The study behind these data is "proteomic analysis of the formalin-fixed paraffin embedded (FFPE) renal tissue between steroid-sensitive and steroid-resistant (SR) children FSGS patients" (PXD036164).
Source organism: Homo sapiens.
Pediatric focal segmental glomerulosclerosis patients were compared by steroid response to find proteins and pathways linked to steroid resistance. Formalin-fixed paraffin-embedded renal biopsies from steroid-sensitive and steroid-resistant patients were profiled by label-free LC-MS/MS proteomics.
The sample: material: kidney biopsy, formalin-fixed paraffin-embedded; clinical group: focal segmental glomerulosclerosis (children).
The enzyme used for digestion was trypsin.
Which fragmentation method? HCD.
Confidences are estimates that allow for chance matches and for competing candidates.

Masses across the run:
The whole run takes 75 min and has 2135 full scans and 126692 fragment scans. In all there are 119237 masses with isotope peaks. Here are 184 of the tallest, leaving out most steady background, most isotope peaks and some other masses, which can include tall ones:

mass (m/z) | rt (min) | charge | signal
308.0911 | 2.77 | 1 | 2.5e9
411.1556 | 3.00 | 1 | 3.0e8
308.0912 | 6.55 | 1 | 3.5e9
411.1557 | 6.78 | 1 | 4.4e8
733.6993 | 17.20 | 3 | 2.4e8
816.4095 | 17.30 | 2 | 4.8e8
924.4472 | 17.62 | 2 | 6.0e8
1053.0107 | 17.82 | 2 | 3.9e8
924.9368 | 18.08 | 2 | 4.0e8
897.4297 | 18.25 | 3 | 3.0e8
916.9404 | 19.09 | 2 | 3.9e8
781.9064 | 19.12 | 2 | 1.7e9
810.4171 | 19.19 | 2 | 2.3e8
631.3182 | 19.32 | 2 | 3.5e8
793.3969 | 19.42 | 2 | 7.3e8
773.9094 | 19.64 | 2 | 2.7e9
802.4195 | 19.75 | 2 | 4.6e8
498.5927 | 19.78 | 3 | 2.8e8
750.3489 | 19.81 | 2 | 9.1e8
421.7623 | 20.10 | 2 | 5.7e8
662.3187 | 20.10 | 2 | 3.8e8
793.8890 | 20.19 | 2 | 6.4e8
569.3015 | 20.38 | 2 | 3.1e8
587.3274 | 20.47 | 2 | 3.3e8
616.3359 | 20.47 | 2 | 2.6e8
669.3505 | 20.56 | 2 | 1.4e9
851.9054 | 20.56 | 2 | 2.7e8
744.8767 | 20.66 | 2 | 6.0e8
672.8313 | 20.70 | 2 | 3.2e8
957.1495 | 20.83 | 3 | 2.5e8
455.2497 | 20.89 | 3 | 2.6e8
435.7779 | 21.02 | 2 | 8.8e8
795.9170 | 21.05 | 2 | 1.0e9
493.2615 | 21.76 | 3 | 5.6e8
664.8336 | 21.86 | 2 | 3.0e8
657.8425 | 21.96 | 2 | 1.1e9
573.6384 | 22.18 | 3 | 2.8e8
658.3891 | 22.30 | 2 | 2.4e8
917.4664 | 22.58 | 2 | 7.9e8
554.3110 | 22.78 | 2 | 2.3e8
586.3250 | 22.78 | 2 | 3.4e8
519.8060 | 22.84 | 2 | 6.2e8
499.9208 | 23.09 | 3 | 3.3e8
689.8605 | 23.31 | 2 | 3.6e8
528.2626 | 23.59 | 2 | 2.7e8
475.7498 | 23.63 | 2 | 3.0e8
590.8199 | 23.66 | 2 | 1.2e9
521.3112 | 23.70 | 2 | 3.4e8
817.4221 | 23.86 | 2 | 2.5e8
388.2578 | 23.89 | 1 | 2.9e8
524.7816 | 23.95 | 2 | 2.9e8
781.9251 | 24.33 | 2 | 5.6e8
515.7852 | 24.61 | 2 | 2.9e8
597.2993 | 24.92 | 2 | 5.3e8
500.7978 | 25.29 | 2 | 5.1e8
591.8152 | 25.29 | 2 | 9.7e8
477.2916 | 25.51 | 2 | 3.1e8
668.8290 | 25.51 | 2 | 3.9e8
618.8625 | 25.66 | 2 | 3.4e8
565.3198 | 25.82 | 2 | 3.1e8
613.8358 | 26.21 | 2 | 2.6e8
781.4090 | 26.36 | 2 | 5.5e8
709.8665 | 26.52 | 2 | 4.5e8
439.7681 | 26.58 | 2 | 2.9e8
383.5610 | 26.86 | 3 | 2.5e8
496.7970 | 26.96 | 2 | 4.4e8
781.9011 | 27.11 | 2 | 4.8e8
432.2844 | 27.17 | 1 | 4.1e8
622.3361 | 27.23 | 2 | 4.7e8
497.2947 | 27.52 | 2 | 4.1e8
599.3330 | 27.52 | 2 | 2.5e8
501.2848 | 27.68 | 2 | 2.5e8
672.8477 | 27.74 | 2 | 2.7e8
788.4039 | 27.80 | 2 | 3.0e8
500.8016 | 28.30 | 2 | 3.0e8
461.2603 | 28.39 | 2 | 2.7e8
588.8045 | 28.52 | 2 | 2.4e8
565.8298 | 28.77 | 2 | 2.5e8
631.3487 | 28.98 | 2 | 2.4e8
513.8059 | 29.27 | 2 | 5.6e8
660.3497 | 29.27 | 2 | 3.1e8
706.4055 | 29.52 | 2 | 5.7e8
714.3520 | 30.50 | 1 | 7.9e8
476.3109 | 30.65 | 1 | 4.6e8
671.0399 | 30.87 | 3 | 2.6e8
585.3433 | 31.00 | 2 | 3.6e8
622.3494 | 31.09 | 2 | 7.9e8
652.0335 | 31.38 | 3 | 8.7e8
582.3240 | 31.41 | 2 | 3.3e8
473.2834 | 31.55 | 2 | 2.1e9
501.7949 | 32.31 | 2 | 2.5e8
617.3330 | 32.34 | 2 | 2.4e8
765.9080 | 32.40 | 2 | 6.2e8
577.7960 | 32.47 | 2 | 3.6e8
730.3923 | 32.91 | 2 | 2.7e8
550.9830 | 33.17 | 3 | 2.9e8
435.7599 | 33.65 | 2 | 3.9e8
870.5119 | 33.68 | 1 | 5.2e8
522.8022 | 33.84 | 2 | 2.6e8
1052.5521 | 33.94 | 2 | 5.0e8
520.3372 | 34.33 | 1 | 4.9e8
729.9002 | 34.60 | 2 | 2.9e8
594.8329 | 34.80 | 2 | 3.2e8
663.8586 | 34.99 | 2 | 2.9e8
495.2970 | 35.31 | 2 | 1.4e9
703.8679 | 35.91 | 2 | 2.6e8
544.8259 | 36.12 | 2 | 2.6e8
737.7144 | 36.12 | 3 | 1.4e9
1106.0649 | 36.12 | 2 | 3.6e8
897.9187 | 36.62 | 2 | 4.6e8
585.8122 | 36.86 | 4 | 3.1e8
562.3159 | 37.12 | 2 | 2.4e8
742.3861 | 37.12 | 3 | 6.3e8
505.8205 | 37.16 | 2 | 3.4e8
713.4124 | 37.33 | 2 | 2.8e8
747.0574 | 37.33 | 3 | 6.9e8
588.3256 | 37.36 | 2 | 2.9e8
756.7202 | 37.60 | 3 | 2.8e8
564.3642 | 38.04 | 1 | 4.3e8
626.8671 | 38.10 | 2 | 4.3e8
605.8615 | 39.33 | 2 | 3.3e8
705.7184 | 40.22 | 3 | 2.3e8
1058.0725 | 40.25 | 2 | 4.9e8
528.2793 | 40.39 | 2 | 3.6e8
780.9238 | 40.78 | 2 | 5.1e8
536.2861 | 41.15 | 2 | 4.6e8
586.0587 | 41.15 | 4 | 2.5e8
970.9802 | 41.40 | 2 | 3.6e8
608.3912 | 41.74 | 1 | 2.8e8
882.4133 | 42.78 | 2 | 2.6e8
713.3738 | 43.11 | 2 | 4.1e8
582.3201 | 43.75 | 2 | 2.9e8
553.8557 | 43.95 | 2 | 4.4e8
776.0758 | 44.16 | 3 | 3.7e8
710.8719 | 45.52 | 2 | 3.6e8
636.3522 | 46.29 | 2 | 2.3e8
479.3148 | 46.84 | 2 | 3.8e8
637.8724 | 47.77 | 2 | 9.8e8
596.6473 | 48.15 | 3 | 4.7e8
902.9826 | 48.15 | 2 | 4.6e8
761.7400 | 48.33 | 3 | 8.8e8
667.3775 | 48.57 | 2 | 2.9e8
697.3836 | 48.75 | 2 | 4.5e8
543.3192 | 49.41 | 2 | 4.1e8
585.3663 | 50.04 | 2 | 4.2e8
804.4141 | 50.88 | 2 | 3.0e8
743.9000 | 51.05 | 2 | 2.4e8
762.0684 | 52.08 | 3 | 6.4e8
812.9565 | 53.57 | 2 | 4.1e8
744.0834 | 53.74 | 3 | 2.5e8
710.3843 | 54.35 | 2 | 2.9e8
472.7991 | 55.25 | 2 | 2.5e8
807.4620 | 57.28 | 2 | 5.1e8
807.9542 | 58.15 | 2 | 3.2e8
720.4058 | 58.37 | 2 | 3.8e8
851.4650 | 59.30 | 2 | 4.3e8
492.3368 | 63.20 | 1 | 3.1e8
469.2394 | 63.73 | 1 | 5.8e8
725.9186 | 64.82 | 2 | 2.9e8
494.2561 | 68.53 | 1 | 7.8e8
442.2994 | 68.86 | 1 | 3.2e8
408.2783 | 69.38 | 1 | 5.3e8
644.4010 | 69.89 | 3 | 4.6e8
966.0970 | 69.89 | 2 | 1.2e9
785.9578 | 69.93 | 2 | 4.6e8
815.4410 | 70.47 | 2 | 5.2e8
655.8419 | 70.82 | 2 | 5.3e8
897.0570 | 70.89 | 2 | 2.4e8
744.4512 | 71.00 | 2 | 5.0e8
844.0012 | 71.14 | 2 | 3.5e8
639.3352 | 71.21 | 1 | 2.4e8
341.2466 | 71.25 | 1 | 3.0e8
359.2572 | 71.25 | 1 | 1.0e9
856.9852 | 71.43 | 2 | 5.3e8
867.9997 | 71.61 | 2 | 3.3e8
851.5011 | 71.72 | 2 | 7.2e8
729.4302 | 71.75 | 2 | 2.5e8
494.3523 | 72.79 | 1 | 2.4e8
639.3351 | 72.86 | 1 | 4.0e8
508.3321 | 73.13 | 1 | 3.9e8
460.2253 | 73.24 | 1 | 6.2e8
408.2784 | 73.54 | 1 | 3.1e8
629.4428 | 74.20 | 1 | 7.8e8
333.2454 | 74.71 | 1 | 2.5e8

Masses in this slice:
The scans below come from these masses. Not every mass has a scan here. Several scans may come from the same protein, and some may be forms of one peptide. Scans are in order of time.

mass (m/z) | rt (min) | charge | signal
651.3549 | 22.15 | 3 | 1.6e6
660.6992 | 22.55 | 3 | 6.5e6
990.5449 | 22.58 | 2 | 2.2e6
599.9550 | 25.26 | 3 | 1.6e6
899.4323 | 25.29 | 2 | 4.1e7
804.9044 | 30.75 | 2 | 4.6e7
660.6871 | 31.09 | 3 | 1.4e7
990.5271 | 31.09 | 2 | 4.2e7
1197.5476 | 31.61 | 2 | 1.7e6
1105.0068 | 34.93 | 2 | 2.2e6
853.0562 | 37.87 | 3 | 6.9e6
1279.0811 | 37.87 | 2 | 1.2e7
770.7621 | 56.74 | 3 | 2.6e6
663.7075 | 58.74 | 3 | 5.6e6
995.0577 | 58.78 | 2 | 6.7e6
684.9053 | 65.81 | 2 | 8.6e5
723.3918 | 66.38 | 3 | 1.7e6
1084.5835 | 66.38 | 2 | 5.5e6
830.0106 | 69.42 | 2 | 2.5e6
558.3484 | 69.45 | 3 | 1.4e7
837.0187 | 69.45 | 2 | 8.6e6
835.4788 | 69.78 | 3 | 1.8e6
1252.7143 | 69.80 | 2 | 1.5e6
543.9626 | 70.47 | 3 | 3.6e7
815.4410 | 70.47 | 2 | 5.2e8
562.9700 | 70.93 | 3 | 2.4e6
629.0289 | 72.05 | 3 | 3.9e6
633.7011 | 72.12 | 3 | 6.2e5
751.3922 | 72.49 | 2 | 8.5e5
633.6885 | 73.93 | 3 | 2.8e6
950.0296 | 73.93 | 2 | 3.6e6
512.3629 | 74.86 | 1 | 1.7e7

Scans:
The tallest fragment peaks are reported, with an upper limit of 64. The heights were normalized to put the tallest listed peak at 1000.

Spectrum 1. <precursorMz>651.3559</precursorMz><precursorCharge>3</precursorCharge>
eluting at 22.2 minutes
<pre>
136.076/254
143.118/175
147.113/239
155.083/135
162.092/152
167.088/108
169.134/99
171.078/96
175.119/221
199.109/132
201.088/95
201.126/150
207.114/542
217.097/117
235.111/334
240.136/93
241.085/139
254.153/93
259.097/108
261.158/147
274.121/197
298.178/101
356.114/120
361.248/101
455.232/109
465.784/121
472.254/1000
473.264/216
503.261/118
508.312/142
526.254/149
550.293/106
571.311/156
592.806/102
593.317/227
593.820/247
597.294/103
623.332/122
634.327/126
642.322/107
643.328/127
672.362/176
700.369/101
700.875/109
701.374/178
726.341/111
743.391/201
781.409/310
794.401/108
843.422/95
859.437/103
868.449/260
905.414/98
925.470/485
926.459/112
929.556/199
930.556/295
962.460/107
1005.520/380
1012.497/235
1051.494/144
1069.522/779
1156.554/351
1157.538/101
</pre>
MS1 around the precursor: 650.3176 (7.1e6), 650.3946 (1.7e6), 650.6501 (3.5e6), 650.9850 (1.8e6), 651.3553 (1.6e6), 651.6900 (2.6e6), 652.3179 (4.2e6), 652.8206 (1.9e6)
Sequence: EKLIAPVAEEEATVPNNK
Confidence: probable
Peak assignments: y4 472.254; y1 147.113; y7 743.391; y6 672.362; y5 571.311; y2 261.158; y14-NH3++ 726.341; y4-NH3 455.232; y12-NH3++ 642.322; b2-H2O 240.136

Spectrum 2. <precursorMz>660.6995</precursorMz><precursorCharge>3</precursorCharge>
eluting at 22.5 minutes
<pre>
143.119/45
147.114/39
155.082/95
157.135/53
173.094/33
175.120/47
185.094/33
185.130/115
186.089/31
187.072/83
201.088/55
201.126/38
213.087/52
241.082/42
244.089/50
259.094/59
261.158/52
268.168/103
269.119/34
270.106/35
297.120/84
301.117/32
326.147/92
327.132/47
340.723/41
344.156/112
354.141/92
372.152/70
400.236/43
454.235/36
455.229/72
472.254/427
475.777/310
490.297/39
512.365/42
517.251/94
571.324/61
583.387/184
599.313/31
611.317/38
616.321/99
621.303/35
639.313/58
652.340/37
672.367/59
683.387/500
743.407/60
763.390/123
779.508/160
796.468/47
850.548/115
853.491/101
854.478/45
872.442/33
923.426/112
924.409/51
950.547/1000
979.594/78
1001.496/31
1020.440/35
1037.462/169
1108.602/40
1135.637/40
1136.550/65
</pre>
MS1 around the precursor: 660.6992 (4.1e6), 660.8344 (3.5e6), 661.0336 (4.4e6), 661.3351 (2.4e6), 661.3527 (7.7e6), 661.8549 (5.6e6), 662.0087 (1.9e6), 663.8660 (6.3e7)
Compared with scan 1, this peptide measures about 28.03 Da heavier. Recurring here: scan 1's y1, y2, y4, y5, y6 and y7.
Sequence: E[+14.0157]K[+14.0157]LIAPVAEEEATVPNNK
Confidence: probable
Peak assignments: y4 472.254; b5 583.387; b7 779.508; b8 850.548; b2-H2O 268.168; PNN internal 326.147; b9 979.594; y4-NH3 455.229; y5 571.324; y7 743.407; y6 672.367; y2 261.158; b6++ 340.723; y1 147.114; b9++ 490.297; y8 872.442; y9 1001.496

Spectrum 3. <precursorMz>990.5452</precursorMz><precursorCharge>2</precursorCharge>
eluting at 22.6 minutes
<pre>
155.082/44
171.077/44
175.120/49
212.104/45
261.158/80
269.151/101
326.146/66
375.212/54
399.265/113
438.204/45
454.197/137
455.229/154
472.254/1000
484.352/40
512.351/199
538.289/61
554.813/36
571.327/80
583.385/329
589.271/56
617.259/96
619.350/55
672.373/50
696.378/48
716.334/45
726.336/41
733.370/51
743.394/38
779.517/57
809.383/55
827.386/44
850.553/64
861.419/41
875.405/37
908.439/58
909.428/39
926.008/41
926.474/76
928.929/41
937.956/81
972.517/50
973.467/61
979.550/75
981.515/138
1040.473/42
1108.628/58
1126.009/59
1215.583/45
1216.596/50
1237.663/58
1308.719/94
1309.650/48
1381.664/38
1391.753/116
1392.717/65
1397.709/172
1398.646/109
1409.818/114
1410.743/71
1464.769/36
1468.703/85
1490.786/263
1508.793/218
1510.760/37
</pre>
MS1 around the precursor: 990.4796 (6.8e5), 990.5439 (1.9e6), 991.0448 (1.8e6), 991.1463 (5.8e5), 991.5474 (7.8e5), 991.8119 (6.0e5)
The same neutral mass as scan 2, in a different charge state and at about the same time. Shared peaks include scan 2's b5, b7, b8, y2, y4, y5, y6 and y7.
Sequence: E[+14.0157]K[+14.0157]LIAPVAEEEATVPNNK
Confidence: likely
Close rivals: K[+14.0157]E[+14.0157]LIAPVAEEEATVPNNK (unlikely)
Peak assignments, taking the likeliest candidate: y4 472.254; b5 583.385; b14-H2O 1490.786; b14 1508.793; b4 512.351; y13 1397.709; y4-NH3 455.229; precursor-H2O++ 981.515; b13-H2O 1391.753; b3 399.265; b2-NH3 269.151; b12 1308.719; y14 1468.703; y5 571.327; y2 261.158; PNN internal 326.146; b13-NH3 1392.717; b8 850.553; b11 1237.663; b10 1108.628; b7 779.517; b11++ 619.350; y6 672.373; b13-H2O++ 696.378; PN internal 212.104; a4 484.352; y7 743.394; b10++ 554.813

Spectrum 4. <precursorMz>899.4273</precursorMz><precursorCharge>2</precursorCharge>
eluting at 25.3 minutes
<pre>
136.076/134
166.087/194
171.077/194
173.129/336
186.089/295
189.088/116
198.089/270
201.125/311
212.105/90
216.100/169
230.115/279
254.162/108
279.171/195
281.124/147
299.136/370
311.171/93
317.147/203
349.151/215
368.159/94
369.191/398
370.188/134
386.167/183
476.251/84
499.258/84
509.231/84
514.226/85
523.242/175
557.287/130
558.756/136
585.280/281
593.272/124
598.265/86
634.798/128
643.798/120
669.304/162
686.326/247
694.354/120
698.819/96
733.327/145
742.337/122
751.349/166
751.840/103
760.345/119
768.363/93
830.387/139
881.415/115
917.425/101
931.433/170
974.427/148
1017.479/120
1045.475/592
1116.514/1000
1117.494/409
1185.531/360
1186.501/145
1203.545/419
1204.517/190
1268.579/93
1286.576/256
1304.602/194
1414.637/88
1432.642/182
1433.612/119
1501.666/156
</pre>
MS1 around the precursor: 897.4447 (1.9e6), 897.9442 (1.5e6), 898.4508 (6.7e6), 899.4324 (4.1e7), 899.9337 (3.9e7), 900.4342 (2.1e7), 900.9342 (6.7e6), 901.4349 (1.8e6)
Sequence: GQYVHTGSSGAASTQSLF
Confidence: probable
Peak assignments: b12 1116.514; b11 1045.475; b13 1203.545; STQ-H2O internal 299.136; b13-H2O 1185.531; SL-CO internal 173.129; SL internal 201.125; b2 186.089; b5 585.280; TQ internal 230.115; QS-H2O internal 198.089; b14-H2O 1286.576; b6 686.326; b3 349.151; STQ internal 317.147; y2 279.171; b14 1304.602; y1 166.087; ST-H2O internal 171.077; b15 1432.642; b11++ 523.242; QS internal 216.100; b16-H2O++ 751.349; b6-NH3 669.304; b16-H2O 1501.666; b10 974.427; b13-NH3 1186.501; b8 830.387; b12++ 558.756; immonium Y 136.076; a5 557.287; b13-H2O++ 593.272; b14-H2O++ 643.798; a11 1017.479; b16++ 760.345; ST internal 189.088; b16-NH3++ 751.840; b9 917.425; TQ-H2O internal 212.105; b15-H2O 1414.637; b11-H2O++ 514.226; y4-H2O 476.251

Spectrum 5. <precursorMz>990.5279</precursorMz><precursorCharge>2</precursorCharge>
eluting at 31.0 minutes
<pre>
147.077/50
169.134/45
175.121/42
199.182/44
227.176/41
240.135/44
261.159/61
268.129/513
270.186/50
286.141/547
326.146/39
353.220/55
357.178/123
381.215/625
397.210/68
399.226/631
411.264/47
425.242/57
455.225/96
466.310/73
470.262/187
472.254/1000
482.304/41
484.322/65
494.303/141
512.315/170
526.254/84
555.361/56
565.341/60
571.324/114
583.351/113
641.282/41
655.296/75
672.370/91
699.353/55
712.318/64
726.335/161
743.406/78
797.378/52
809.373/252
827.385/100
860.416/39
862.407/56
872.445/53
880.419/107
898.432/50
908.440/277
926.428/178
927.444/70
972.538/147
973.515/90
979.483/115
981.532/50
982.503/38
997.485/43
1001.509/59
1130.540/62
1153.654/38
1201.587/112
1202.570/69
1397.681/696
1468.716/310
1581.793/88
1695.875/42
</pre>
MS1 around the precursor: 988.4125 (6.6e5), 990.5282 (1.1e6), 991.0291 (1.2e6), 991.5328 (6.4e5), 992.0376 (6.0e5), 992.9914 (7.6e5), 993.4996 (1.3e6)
Compared with scan 1, the neutral mass is about 28.00 Da heavier. The peaks in common include scan 1's y2, y4, y5, y6 and y7.
Sequence: EK[+27.9949]LIAPVAEEEATVPNNK
Confidence: likely
Close rivals: [+27.9949]-EKLIAPVAEEEATVPNNK (unlikely)
Peak assignments, taking the likeliest candidate: y4 472.254; y13 1397.681; b3 399.226; b3-H2O 381.215; b2 286.141; b2-H2O 268.129; y14 1468.716; b4 512.315; b4-H2O 494.303; y5 571.324; b5 583.351; y11 1201.587; y4-NH3 455.225; y6 672.370; y15 1581.793; PVAEE internal 526.254; y7 743.406; PVAEEE internal 655.296; PVAE internal 397.210; y10 1130.540; y2 261.159; b5-H2O 565.341; y9 1001.509; y13++ 699.353; y8 872.445; precursor-H2O++ 981.532; LI-CO internal 199.182; LI internal 227.176; PNN internal 326.146

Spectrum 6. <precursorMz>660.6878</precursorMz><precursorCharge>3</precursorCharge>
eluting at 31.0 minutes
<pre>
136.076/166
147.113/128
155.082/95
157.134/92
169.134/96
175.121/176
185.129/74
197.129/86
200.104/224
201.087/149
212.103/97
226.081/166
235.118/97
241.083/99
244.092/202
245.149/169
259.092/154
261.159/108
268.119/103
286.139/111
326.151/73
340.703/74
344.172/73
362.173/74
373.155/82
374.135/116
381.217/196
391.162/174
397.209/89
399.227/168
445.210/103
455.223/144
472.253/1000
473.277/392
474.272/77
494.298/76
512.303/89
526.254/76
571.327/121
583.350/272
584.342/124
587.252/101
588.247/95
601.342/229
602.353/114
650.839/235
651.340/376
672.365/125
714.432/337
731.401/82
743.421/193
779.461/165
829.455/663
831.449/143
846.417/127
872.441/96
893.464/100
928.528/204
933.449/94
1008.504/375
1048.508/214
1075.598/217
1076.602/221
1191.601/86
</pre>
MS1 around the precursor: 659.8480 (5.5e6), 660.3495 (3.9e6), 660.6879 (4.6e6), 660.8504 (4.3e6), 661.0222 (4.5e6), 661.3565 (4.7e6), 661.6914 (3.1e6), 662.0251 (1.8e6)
Against scan 1, this peptide measures about 28.00 Da heavier. Shared peaks include scan 1's y1, y2, y4 and y6.
Sequence: EK[+27.9949]LIAPVAEEEATVPNNK
Confidence: possible
Close rivals: [+27.9949]-EKLIAPVAEEEATVPNNK (unlikely)
Peak assignments, taking the likeliest candidate: y4 472.253; b5 583.350; b3-H2O 381.217; b3 399.227; b7 779.461; y4-NH3 455.223; y1 147.113; y6 672.365; y5 571.327; b2 286.139; y2 261.159; y8 872.441; PVAE internal 397.209; b4 512.303; PVAEE internal 526.254; b4-H2O 494.298; b6++ 340.703

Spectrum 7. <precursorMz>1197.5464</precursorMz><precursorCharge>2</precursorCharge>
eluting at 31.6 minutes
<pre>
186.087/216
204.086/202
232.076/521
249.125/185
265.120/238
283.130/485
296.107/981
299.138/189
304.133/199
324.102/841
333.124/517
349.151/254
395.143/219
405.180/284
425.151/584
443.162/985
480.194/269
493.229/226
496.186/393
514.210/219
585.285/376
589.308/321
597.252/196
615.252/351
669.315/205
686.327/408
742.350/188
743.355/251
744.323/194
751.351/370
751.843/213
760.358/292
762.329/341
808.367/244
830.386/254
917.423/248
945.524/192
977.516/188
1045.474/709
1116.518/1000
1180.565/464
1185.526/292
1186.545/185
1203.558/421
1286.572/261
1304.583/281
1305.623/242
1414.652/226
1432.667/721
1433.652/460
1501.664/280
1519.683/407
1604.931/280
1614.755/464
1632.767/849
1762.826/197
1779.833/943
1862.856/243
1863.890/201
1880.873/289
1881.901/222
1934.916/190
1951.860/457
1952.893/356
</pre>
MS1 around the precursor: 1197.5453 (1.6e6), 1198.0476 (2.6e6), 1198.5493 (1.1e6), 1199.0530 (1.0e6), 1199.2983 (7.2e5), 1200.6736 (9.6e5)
Compared with scan 4, this peptide measures about 596.24 Da heavier. The peaks in common include that scan's b6, b8, b9, b11, b12, b13, b14 and b15.
Sequence: GQYVHTGSSGAASTQSLFTAC[+57.0215]YT
Confidence: confident
Peak assignments: b12 1116.518; y3 443.162; C[+57.0215]Y-CO internal 296.107; b18 1779.833; b17 1632.767; C[+57.0215]Y internal 324.102; b15 1432.667; b11 1045.474; y3-H2O 425.151; AC[+57.0215] internal 232.076; TAC[+57.0215] internal 333.124; y2 283.130; b17-H2O 1614.755; b13 1203.558; b6 686.327; b16 1519.683; y4-H2O 496.186; b5 585.285; b16-H2O++ 751.351; y5 615.252; b13-H2O 1185.526; b19 1880.873; b14 1304.583; b16-H2O 1501.664; FTAC[+57.0215] internal 480.194; b14-H2O 1286.572; b8 830.386; b3 349.151; b7 743.355; b9 917.423; b17-NH3++ 808.367; b19-H2O 1862.856; y2-H2O 265.120; b15-H2O 1414.652; AC[+57.0215]Y internal 395.143; b2 186.087; b16-NH3++ 751.843; b18-NH3 1762.826; b20-NH3 1934.916; FT internal 249.125

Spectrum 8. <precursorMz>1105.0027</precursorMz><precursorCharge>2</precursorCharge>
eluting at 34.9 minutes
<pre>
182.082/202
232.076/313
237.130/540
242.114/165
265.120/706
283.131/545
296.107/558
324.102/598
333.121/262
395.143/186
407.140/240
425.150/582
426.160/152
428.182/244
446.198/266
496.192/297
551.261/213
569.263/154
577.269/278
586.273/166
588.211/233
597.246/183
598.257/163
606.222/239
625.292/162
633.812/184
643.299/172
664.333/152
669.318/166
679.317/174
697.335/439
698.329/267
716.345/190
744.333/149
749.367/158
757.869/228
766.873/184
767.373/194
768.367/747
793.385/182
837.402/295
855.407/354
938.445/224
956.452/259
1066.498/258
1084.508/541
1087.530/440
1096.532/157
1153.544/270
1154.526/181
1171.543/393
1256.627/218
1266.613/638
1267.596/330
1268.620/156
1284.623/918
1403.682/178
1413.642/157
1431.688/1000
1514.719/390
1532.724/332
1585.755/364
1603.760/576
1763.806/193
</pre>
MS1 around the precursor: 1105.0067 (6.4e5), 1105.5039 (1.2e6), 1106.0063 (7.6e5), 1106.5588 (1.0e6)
Sequence: VHTGSSGAASTQSLFTAC[+57.0215]YTY
Confidence: confident
Peak assignments: b15 1431.688; b14 1284.623; b9 768.367; y2-H2O 265.120; b14-H2O 1266.613; C[+57.0215]Y internal 324.102; C[+57.0215]YT internal 425.150; b17 1603.760; C[+57.0215]Y-CO internal 296.107; y2 283.131; b12 1084.508; b2 237.130; b8 697.335; b13 1171.543; b16-H2O 1514.719; b17-H2O 1585.755; b10 855.407; b16 1532.724; b14-NH3 1267.596; AC[+57.0215] internal 232.076; b13-H2O++ 577.269; b13-H2O 1153.544; y3 446.198; b11 956.452; b12-H2O 1066.498; y3-H2O 428.182; C[+57.0215]YT-H2O internal 407.140; y4 606.222; y4-H2O 588.211; b16-H2O++ 757.869; b11-H2O 938.445; a14 1256.627; b6-H2O 551.261; y1 182.082; b16++ iso1 767.373; b18 1763.806; b15++ 716.345; AC[+57.0215]Y internal 395.143; b14-H2O++ 633.812; b16++ 766.873; b17-H2O++ 793.385; b13-NH3 1154.526; b8-H2O 679.317; b13++ 586.273; b6 569.263

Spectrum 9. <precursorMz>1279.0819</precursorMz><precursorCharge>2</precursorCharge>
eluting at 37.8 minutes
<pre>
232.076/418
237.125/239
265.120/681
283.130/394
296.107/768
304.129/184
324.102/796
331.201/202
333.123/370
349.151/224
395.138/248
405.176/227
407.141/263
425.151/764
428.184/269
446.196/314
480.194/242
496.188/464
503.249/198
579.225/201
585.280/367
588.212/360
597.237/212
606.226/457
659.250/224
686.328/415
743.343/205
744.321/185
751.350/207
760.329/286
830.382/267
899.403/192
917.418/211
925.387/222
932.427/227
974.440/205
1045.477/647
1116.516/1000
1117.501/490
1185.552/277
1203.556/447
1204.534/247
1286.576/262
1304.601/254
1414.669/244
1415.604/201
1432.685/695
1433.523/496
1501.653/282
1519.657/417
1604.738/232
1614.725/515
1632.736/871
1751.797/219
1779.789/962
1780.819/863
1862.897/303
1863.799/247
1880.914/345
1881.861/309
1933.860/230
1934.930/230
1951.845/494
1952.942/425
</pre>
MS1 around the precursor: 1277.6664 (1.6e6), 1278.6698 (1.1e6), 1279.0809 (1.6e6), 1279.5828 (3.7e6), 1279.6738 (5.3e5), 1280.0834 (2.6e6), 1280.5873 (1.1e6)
Against scan 7, the neutral mass is about 163.07 Da heavier. The peaks in common include that scan's b8, b9, b11, b12, b13, b14, b16 and b17. Moved by the same mass: scan 7's y2 to 446.196 (y3 here), y3 to 606.226 (y4 here).
Sequence: GQYVHTGSSGAASTQSLFTAC[+57.0215]YTY
Confidence: confident
Peak assignments: b12 1116.516; b17 1632.736; C[+57.0215]Y internal 324.102; C[+57.0215]Y-CO internal 296.107; C[+57.0215]YT internal 425.151; y2-H2O 265.120; b11 1045.477; b17-H2O 1614.725; TAC[+57.0215]Y internal 496.188; y4 606.226; b13 1203.556; AC[+57.0215] internal 232.076; b16 1519.657; b6 686.328; y2 283.130; TAC[+57.0215] internal 333.123; b5 585.280; y4-H2O 588.212; b19 1880.914; y3 446.196; b19-H2O 1862.897; b16++ 760.329; b16-H2O 1501.653; b13-H2O 1185.552; y3-H2O 428.184; b8 830.382; C[+57.0215]YT-H2O internal 407.141; b14-H2O 1286.576; b14 1304.601; AC[+57.0215]Y internal 395.138; b15-H2O 1414.669; FTAC[+57.0215] internal 480.194; b20-NH3 1934.930; b19-NH3++ 932.427; b3 349.151; y5-H2O 659.250; y7 925.387; b9 917.418; b16-H2O++ 751.350; b7 743.343; b10 974.440; b15-NH3 1415.604; b9-H2O 899.403

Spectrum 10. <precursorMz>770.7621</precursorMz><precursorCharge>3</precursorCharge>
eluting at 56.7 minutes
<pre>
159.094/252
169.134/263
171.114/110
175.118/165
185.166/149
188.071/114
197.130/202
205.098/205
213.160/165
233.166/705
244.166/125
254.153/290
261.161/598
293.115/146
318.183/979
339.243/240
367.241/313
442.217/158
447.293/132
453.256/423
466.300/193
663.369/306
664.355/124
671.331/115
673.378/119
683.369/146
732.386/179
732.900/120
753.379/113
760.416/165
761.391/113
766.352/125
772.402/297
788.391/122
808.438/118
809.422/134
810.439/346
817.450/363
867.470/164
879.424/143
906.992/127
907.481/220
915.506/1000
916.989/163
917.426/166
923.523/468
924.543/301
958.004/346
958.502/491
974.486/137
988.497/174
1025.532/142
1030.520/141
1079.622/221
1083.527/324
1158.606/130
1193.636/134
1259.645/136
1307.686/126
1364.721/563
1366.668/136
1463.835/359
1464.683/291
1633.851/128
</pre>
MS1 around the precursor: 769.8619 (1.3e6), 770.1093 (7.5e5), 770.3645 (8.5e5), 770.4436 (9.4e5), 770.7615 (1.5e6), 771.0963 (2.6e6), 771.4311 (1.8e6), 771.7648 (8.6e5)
Sequence: IFGYPVGIVGNNGVLFSESAK[+14.0157]K
Confidence: likely
Close rivals: IFGYPVGIVGNNGVLFSESAKK[+14.0157] (unlikely)
Peak assignments, taking the likeliest candidate: y18++ 915.506; b3 318.183; a2 233.166; b2 261.161; y13 1364.721; y8 923.523; y8-H2O++ 453.256; y16++ 817.450; y7 810.439; y6 663.369; PV-CO internal 169.134; y10 1079.622; FG internal 205.098; PV internal 197.130; PVGIV internal 466.300; y14++ 732.386; IV internal 213.160; IV-CO internal 185.166; y11 1193.636; y4 447.293; y18-NH3++ 906.992; y12 1307.686; y16-H2O++ 808.438; GI internal 171.114

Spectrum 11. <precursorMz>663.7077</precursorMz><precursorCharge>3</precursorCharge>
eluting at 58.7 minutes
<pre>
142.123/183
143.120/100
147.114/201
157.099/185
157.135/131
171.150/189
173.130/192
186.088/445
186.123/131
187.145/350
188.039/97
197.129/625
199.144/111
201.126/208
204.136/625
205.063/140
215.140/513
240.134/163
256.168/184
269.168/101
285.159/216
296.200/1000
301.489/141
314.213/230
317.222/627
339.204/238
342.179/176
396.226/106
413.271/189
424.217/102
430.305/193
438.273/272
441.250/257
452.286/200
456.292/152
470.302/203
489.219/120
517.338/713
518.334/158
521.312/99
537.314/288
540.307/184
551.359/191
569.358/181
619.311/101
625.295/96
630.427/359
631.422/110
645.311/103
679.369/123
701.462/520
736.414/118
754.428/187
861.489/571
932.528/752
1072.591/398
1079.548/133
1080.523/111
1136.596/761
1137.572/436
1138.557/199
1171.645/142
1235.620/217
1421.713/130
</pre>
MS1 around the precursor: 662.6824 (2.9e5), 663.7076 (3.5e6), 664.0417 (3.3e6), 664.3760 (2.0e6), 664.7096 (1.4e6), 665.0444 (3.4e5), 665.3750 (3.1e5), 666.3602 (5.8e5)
Sequence: ITVVGVGQVGM[+15.9949]AC[+57.0215]AISILGK
Confidence: confident
Peak assignments: b3-H2O 296.200; y11 1136.596; y9 932.528; y5 517.338; y3 317.222; b2-H2O 197.129; y2 204.136; y8 861.489; y7 701.462; b2 215.140; GQ internal 186.088; y11-CH4SO 1072.591; y6 630.427; a2 187.145; b3 314.213; VGQ internal 285.159; TV internal 201.126; b5 470.302; y1 147.114; b5-H2O 452.286; y4 430.305; TV-CO internal 173.130; b6-H2O 551.359; VV-CO internal 171.150; b4 413.271; VG internal 157.099; VVG internal 256.168; GVGQ internal 342.179; y10 1079.548; y2-H2O 186.123; VV internal 199.144

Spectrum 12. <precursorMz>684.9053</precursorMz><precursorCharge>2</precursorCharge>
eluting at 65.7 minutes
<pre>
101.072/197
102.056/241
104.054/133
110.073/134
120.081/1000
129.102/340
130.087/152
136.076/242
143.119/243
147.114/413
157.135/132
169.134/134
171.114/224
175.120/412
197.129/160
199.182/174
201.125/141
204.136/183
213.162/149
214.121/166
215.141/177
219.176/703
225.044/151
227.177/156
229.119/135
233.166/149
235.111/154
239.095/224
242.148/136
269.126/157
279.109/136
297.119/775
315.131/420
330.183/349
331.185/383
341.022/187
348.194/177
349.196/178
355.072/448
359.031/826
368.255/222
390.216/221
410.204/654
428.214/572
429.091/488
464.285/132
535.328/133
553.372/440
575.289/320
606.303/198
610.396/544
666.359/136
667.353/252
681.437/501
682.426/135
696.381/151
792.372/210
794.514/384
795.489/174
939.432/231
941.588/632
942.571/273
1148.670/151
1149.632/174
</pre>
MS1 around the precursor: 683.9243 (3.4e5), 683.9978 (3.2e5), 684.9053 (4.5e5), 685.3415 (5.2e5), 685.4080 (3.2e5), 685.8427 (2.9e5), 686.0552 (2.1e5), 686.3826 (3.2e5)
Sequence: [+27.9949]-QGTIFLAGPPLVK
Confidence: probable
Peak assignments: immonium F 120.081; b3-H2O 297.119; b4-H2O 410.204; y9 941.588; b4 428.214; y6 610.396; y7 681.437; y5 553.372; b3 315.131; y1 147.114; y8 794.514; y1-H2O 129.102; b5 575.289; immonium Q 101.072; y1-NH3 130.087

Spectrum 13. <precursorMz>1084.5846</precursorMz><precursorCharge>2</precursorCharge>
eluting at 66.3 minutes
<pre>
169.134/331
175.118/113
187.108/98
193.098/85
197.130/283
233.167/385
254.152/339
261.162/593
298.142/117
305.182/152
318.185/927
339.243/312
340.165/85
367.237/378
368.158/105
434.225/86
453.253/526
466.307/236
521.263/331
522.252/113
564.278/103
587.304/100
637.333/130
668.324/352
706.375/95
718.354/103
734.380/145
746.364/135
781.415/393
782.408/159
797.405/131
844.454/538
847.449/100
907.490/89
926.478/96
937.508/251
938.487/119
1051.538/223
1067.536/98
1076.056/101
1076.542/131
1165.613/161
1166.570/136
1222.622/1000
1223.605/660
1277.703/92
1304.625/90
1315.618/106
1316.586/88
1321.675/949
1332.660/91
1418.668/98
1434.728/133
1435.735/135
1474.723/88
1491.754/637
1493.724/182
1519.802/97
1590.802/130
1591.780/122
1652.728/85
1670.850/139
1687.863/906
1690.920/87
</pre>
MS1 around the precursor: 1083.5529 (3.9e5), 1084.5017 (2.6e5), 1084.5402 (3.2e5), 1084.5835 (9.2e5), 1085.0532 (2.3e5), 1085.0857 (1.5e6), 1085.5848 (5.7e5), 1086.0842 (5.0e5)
Sequence: IFGYPVGIVGNNGVLFSESAK
Confidence: confident
Peak assignments: y12 1222.622; y13 1321.675; b3 318.185; y15 1491.754; b2 261.162; y17++ 844.454; y7 781.415; a2 233.167; PVGI internal 367.237; y6 668.324; PVG internal 254.152; PV-CO internal 169.134; y5 521.263; PV internal 197.130; y9 937.508; y10 1051.538; y3 305.182; b7 734.380; y17-NH3 1670.850; FGY internal 368.158; precursor-NH3++ 1076.056; y13-NH3 1304.625; y4 434.225

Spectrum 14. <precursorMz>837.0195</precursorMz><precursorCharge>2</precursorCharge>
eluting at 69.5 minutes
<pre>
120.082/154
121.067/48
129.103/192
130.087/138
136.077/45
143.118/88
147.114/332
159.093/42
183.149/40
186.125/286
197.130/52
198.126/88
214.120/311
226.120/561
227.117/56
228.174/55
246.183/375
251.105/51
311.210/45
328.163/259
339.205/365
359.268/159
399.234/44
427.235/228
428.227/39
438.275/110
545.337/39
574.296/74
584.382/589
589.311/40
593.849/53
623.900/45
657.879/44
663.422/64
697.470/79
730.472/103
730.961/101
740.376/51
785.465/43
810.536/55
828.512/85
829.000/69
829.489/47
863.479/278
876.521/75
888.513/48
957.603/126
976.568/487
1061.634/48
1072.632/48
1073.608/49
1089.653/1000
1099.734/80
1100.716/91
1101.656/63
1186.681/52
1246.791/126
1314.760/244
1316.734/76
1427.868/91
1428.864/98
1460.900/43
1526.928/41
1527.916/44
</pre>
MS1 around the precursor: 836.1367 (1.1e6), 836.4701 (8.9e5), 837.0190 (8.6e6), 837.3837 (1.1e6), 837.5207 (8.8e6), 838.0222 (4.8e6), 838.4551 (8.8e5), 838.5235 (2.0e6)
Sequence: NVNVFK[+14.0157]FIIPQIVK
Confidence: probable
Peak assignments: b9 1089.653; y5 584.382; PQ internal 226.120; b8 976.568; y2 246.183; IPQ internal 339.205; y1 147.114; b2 214.120; a2 186.125; b7 863.479; b3 328.163; b11 1314.760; b4 427.235; y1-H2O 129.103; y3 359.268; immonium F 120.082; y1-NH3 130.087; y10 1246.791; y8 957.603; PQIV internal 438.275; y12++ 730.472; b12 iso1 1428.864; b12 1427.868; PQ-CO internal 198.126; precursor-NH3++ 828.512; y9 1099.734; y6 697.470; b5 574.296; y2-H2O 228.174; y7 810.536; b10++ 593.849; b10 1186.681; b9-NH3 1072.632; y10++ 623.900; b11++ 657.879; a4 399.234; b13 1526.928; b9++ 545.337

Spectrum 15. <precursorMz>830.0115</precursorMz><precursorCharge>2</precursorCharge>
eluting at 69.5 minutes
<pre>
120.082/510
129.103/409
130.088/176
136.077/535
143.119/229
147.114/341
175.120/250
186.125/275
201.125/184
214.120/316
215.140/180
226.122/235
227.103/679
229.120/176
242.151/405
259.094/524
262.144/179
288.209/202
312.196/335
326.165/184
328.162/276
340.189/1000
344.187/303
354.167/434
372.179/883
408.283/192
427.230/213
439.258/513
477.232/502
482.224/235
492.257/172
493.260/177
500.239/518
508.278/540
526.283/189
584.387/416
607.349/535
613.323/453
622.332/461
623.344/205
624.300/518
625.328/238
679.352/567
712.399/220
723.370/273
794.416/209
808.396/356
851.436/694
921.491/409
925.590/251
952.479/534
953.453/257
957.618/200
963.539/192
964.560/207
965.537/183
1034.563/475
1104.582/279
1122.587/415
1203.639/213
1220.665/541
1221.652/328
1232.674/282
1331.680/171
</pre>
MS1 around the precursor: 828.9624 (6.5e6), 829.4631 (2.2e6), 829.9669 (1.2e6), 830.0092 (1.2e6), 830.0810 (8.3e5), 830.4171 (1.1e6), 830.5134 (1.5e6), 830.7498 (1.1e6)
Relative to scan 14, the neutral mass is about 14.02 Da lighter. The peaks in common include scan 14's b2, b3, b4, y1, y5 and y8.
Sequence: NVNVFKFIIPQIVK
Confidence: probable
Peak assignments: immonium F 120.082; y5 584.387; y1-H2O 129.103; y1 147.114; b2 214.120; b3 328.162; a2 186.125; b4 427.230; y8 957.618; y1-NH3 130.088

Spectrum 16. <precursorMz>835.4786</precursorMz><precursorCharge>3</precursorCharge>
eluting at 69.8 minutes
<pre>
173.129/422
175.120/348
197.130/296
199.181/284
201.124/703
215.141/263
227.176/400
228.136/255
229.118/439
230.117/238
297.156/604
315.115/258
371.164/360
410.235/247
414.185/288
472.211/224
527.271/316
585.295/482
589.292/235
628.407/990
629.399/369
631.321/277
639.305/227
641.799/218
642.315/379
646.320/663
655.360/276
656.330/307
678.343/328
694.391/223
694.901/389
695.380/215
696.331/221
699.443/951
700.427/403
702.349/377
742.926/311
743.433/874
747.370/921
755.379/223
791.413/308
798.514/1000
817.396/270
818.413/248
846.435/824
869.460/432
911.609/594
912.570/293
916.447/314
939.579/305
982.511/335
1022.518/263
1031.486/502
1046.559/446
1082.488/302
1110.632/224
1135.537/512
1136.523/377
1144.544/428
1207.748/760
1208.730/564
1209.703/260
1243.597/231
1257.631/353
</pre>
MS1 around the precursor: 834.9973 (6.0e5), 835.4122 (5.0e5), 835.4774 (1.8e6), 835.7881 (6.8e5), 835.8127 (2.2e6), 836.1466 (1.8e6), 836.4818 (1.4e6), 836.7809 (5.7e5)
Sequence: DLENLAGPVSLSTPAQLVAPSVVVK
Confidence: probable
Peak assignments: y8 798.514; y6 628.407; y7 699.443; y12 1207.748; a2 201.124; PAQ internal 297.156; y9 911.609; b5 585.295; b2 229.118; y3++ 173.129; b6 656.330; b6-NH3 639.305; b4 472.211; b7-NH3 696.331

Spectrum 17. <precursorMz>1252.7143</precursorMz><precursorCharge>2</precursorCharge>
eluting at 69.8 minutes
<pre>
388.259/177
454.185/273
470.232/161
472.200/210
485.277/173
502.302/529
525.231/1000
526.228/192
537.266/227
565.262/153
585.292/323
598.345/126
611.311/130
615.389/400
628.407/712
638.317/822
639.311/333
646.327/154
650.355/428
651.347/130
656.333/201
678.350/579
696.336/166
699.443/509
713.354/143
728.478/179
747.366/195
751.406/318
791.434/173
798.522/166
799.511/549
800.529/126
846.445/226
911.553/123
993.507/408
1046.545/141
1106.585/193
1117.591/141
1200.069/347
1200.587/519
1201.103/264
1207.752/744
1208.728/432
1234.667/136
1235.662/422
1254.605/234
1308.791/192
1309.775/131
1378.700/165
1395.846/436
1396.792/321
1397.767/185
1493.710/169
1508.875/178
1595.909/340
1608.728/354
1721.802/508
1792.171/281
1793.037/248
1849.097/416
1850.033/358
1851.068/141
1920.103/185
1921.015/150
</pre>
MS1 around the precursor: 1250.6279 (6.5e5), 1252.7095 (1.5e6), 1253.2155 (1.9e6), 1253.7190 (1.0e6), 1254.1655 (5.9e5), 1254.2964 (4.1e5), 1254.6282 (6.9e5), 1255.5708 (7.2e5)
Same neutral mass as scan 16, in a different charge state and at about the same time. Shared peaks include scan 16's b4, b5, b6, y6, y7, y8 and y12.
Sequence: DLENLAGPVSLSTPAQLVAPSVVVK
Confidence: confident
Peak assignments: b6-H2O 638.317; y12 1207.752; y6 628.407; y7 699.443; y14 1395.846; y19 1849.097; y16 1595.909; b6-NH3 639.311; b5 585.292; b4-H2O 454.185; b4 472.200; b6 656.333; y13 1308.791; y20 1920.103; y15 1508.875; b7-NH3 696.336; y8 798.522; b7 713.354

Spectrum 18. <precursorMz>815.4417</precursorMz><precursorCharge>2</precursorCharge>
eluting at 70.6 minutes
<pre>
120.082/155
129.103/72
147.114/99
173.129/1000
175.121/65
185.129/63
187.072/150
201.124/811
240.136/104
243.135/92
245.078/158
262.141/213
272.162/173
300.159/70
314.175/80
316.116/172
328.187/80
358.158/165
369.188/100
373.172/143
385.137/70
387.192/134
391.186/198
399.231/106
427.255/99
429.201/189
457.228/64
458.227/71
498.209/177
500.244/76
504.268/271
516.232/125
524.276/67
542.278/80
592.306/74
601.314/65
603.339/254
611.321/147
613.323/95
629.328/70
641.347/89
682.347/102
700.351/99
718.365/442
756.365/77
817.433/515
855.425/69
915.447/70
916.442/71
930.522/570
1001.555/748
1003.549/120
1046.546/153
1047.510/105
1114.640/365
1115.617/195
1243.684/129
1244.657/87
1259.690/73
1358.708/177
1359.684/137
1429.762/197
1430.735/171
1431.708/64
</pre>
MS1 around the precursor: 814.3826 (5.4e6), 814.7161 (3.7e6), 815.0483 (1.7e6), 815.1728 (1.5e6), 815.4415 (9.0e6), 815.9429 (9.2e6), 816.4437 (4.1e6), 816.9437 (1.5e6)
Sequence: SLADELALVDVLEDK
Confidence: confident
Peak assignments: a2 173.129; b2 201.124; y9 1001.555; y8 930.522; y7 817.433; y6 718.365; y10 1114.640; y4 504.268; y5 603.339; y2 262.141; y3 391.186; y13 1429.762; LADE internal 429.201; y12 1358.708; b3 272.162; ADE internal 316.116; DE internal 245.078; AD internal 187.072; y3-H2O 373.172; b4 387.192; y11 1243.684; b5 516.232; b7-H2O 682.347; b7 700.351; y1 147.114; ELAL internal 427.255; EL internal 243.135; ELA internal 314.175; LVD internal 328.187; y1-H2O 129.103; LAD internal 300.159; DVLE internal 457.228; LA internal 185.129

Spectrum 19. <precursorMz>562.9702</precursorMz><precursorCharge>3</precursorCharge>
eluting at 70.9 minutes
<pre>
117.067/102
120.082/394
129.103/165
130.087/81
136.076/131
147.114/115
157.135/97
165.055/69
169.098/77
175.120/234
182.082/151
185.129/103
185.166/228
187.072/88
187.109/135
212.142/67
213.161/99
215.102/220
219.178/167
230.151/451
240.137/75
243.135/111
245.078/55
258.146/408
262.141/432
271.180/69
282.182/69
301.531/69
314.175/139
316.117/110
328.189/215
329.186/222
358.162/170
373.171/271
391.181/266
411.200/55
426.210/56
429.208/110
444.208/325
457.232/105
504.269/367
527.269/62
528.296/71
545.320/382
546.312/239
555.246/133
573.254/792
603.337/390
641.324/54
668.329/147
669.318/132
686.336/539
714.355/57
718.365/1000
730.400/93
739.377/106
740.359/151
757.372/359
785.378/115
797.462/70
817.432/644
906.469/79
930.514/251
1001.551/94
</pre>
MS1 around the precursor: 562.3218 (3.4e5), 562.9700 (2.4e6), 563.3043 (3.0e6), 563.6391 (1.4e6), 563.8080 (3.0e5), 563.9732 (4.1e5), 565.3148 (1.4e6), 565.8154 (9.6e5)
Relative to scan 18, the neutral mass is about 57.02 Da heavier. The peaks in common include scan 18's y2, y3, y4, y5, y6, y7, y8 and y9. Moved by the same mass: that scan's b2 to 258.146, b3 to 329.186, b4 to 444.208, b5 to 573.254, b7 to 757.372.
Sequence: [+57.0215]-SLADELALVDVLEDK
Confidence: likely
Peak assignments: y6 718.365; b5 573.254; y7 817.432; b6 686.336; a2 230.151; y2 262.141; b2 258.146; y5 603.337; y4 504.269; b7 757.372; b4 444.208; y3-H2O 373.171; y3 391.181; y8 930.514; LV-CO internal 185.166; b3 329.186; VD internal 215.102; LVD internal 328.189; DEL internal 358.162; y1-H2O 129.103; b6-H2O 668.329; ELA internal 314.175; VD-CO internal 187.109; b5-H2O 555.246; y1 147.114; EL internal 243.135; ADE internal 316.117; DVLE internal 457.232; LA internal 185.129; a1 117.067; LV internal 213.161; LA-CO internal 157.135; y9 1001.551; AD internal 187.072; y1-NH3 130.087; b2-H2O 240.137; DE internal 245.078

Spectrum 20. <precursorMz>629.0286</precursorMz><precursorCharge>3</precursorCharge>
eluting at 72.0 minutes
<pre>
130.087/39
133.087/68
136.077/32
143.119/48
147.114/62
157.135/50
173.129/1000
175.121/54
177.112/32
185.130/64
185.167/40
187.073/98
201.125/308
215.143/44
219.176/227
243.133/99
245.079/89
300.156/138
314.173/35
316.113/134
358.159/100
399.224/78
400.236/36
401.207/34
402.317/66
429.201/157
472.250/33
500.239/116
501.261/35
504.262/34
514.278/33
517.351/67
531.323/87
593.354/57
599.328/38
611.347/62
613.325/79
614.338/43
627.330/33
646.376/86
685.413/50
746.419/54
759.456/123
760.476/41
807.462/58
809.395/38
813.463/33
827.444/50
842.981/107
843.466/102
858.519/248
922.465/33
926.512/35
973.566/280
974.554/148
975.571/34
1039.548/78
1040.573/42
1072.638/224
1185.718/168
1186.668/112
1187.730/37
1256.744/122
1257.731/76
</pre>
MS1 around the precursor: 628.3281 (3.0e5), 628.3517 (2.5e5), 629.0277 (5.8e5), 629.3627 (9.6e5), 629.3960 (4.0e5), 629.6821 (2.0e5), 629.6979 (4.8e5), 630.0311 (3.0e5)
Relative to scan 18, the neutral mass is about 255.20 Da heavier. The peaks in common include scan 18's b2 and y1. Shifted by that mass: scan 18's y3 to 646.376 (y5 here), y4 to 759.456 (y6 here), y5 to 858.519 (y7 here), y6 to 973.566 (y8 here), y7 to 1072.638 (y9 here).
Sequence: SLADELALVDVLEDK[+14.0157]LK
Confidence: likely
Close rivals: SLADELALVDVLE[+14.0157]DKLK (unlikely)
Peak assignments, taking the likeliest candidate: a2 173.129; b2 201.125; y8 973.566; y7 858.519; y9 1072.638; y10 1185.718; LADE internal 429.201; LAD internal 300.156; y6 759.456; y11 1256.744; y15++ 842.981; EL internal 243.133; AD internal 187.073; DE internal 245.079; y5 646.376; ALVD internal 399.224; y3 402.317; LA internal 185.130; y1 147.114; y14++ 807.462; y10++ 593.354; y12++ 685.413; LA-CO internal 157.135; EL-CO internal 215.143; y1-NH3 130.087; ELA internal 314.173

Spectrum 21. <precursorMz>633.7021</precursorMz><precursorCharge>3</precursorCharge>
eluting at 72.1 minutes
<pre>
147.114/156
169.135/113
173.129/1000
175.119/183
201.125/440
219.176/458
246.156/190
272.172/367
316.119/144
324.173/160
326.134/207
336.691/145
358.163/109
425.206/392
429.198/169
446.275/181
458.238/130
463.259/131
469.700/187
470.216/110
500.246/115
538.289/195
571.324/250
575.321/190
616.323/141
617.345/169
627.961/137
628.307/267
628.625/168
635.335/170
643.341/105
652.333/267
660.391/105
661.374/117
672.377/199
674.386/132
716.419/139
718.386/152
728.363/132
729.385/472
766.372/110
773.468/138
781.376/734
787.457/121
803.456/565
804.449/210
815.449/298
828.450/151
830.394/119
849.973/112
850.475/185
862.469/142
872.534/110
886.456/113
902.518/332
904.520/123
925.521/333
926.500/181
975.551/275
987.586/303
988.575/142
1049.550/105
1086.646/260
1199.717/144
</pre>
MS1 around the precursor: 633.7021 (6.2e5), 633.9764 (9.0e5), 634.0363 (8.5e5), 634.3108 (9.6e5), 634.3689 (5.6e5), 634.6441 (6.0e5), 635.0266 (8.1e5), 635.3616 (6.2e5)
Sequence: none found

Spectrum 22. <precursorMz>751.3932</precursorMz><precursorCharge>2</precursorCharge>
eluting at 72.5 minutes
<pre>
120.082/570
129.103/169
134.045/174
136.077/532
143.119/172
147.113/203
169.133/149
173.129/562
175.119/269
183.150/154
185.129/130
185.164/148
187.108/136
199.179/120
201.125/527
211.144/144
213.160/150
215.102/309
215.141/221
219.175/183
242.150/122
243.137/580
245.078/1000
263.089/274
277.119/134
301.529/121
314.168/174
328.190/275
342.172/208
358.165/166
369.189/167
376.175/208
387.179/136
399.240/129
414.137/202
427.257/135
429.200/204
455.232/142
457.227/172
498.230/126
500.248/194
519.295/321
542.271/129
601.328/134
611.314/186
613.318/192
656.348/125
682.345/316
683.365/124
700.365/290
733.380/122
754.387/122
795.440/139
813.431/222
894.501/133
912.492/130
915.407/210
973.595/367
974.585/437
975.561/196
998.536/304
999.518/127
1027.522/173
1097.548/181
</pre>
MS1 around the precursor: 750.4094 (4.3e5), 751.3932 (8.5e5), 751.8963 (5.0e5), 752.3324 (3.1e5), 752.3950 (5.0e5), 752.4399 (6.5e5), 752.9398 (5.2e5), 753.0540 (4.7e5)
Compared with scan 18, the neutral mass is about 128.10 Da lighter. Recurring here: scan 18's b2 and b7. Shifted by that mass: that scan's y2 to 134.045 (y1 here), y3 to 263.089 (y2 here), y4 to 376.175 (y3 here).
Sequence: SLADELALVDVLED
Confidence: confident
Peak assignments: y2-H2O 245.078; a2 173.129; b2 201.125; b7-H2O 682.345; b7 700.365; LVD internal 328.190; y2 263.089; b8 813.431; y3 376.175; LADE internal 429.200; b6-H2O 611.314; y1 134.045; b10 1027.522; y4-H2O 457.227; y3-H2O 358.165; b8-H2O 795.440; ELAL internal 427.257; b9-H2O 894.501; b9 912.492

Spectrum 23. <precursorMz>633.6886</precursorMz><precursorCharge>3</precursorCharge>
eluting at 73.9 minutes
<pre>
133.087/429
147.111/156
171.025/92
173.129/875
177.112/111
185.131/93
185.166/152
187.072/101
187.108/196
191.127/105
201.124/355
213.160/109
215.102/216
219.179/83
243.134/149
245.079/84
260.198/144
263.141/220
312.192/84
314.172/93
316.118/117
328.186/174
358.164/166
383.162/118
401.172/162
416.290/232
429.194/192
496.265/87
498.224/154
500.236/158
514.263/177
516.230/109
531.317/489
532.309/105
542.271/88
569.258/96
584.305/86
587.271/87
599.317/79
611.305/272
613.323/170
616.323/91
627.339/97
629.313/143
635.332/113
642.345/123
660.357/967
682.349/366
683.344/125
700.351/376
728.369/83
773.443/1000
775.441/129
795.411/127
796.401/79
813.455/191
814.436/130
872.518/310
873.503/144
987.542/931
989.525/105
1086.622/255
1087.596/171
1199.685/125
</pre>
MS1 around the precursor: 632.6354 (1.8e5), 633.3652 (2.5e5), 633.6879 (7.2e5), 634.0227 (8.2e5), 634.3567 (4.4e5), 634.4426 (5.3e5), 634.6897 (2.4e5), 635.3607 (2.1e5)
Compared with scan 18, the neutral mass is about 269.18 Da heavier. Recurring here: that scan's b2, b5, b7 and y1. Moved by the same mass: that scan's y2 to 531.317 (y4 here), y3 to 660.357 (y5 here), y4 to 773.443 (y6 here), y5 to 872.518 (y7 here), y6 to 987.542 (y8 here).
Sequence: SLADELALVDVLEDK[+27.9949]LK
Confidence: probable
Peak assignments: y6 773.443; y5 660.357; y8 987.542; a2 173.129; y4 531.317; b7 700.351; b7-H2O 682.349; b2 201.124; y7 872.518; b6-H2O 611.305; y9 1086.622; y3 416.290; VD internal 215.102; VD-CO internal 187.108; LVD internal 328.186; DEL internal 358.164; y1 147.111; b5-H2O 498.224; LV-CO internal 185.166; EL internal 243.134; y2 260.198; b6 629.313; y14++ 814.436; b8-H2O 795.411; y10 1199.685; y5-H2O 642.345; ADE internal 316.118; b5 516.230; LV internal 213.160; AD internal 187.072; ELA internal 314.172; LA internal 185.131; DE internal 245.079

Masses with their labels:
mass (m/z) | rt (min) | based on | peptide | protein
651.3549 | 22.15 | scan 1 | EKLIAPVAEEEATVPNNK | LDHB
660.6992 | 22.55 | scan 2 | E[+14.0157]K[+14.0157]LIAPVAEEEATVPNNK | LDHB
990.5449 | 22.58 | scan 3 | E[+14.0157]K[+14.0157]LIAPVAEEEATVPNNK (uncertain) | LDHB, if the peptide is right
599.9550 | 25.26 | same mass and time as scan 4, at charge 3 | GQYVHTGSSGAASTQSLF | ALDOB
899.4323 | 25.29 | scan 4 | GQYVHTGSSGAASTQSLF | ALDOB
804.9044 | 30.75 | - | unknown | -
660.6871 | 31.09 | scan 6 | EK[+27.9949]LIAPVAEEEATVPNNK (site uncertain) | LDHB
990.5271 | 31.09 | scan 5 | EK[+27.9949]LIAPVAEEEATVPNNK (site uncertain) | LDHB
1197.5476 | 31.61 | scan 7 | GQYVHTGSSGAASTQSLFTAC[+57.0215]YT | ALDOB
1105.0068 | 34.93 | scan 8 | VHTGSSGAASTQSLFTAC[+57.0215]YTY | ALDOB
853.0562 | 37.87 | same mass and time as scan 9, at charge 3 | GQYVHTGSSGAASTQSLFTAC[+57.0215]YTY | ALDOB
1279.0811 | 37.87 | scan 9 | GQYVHTGSSGAASTQSLFTAC[+57.0215]YTY | ALDOB
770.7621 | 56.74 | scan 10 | IFGYPVGIVGNNGVLFSESAK[+14.0157]K (site uncertain) | MCCC2
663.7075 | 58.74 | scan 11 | ITVVGVGQVGM[+15.9949]AC[+57.0215]AISILGK | LDHB
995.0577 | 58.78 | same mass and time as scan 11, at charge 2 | ITVVGVGQVGM[+15.9949]AC[+57.0215]AISILGK | LDHB
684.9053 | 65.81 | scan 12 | [+27.9949]-QGTIFLAGPPLVK | MCCC2
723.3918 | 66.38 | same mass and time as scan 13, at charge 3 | IFGYPVGIVGNNGVLFSESAK | MCCC2
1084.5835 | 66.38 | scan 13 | IFGYPVGIVGNNGVLFSESAK | MCCC2
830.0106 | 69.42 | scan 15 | NVNVFKFIIPQIVK | LDHB
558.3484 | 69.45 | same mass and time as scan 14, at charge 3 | NVNVFK[+14.0157]FIIPQIVK | LDHB
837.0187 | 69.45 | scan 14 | NVNVFK[+14.0157]FIIPQIVK | LDHB
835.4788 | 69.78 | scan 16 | DLENLAGPVSLSTPAQLVAPSVVVK | LRBA
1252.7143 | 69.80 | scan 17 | DLENLAGPVSLSTPAQLVAPSVVVK | LRBA
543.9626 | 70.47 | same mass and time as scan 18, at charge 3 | SLADELALVDVLEDK | LDHB
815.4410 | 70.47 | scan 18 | SLADELALVDVLEDK | LDHB
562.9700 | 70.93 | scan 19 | [+57.0215]-SLADELALVDVLEDK (uncertain) | LDHB, if the peptide is right
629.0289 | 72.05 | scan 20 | SLADELALVDVLEDK[+14.0157]LK (site uncertain) | LDHB
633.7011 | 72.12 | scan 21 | unknown | -
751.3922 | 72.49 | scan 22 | SLADELALVDVLED | LDHB
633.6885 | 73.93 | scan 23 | SLADELALVDVLEDK[+27.9949]LK | LDHB
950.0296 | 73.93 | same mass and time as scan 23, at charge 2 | SLADELALVDVLEDK[+27.9949]LK | LDHB
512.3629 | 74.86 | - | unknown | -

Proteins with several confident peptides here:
- Scans 1, 2, 5, 6, 11, 14, 15, 18, 20, 22 and 23: 6 peptides of L-lactate dehydrogenase B chain (LDHB, P07195). These scans cover residues 6-60 and 114-127 of its 334 residues. Scans 3 and 19 may belong here too.
- Scans 4, 7, 8 and 9: 4 peptides of Fructose-bisphosphate aldolase B (ALDOB, P05062). These scans cover residues 341-364 of its 364 residues.
- Scans 10, 12 and 13: 3 peptides of Methylcrotonoyl-CoA carboxylase beta chain, mitochondrial (MCCC2, Q9HCC0). These scans cover residues 236-248 and 362-383 of its 563 residues.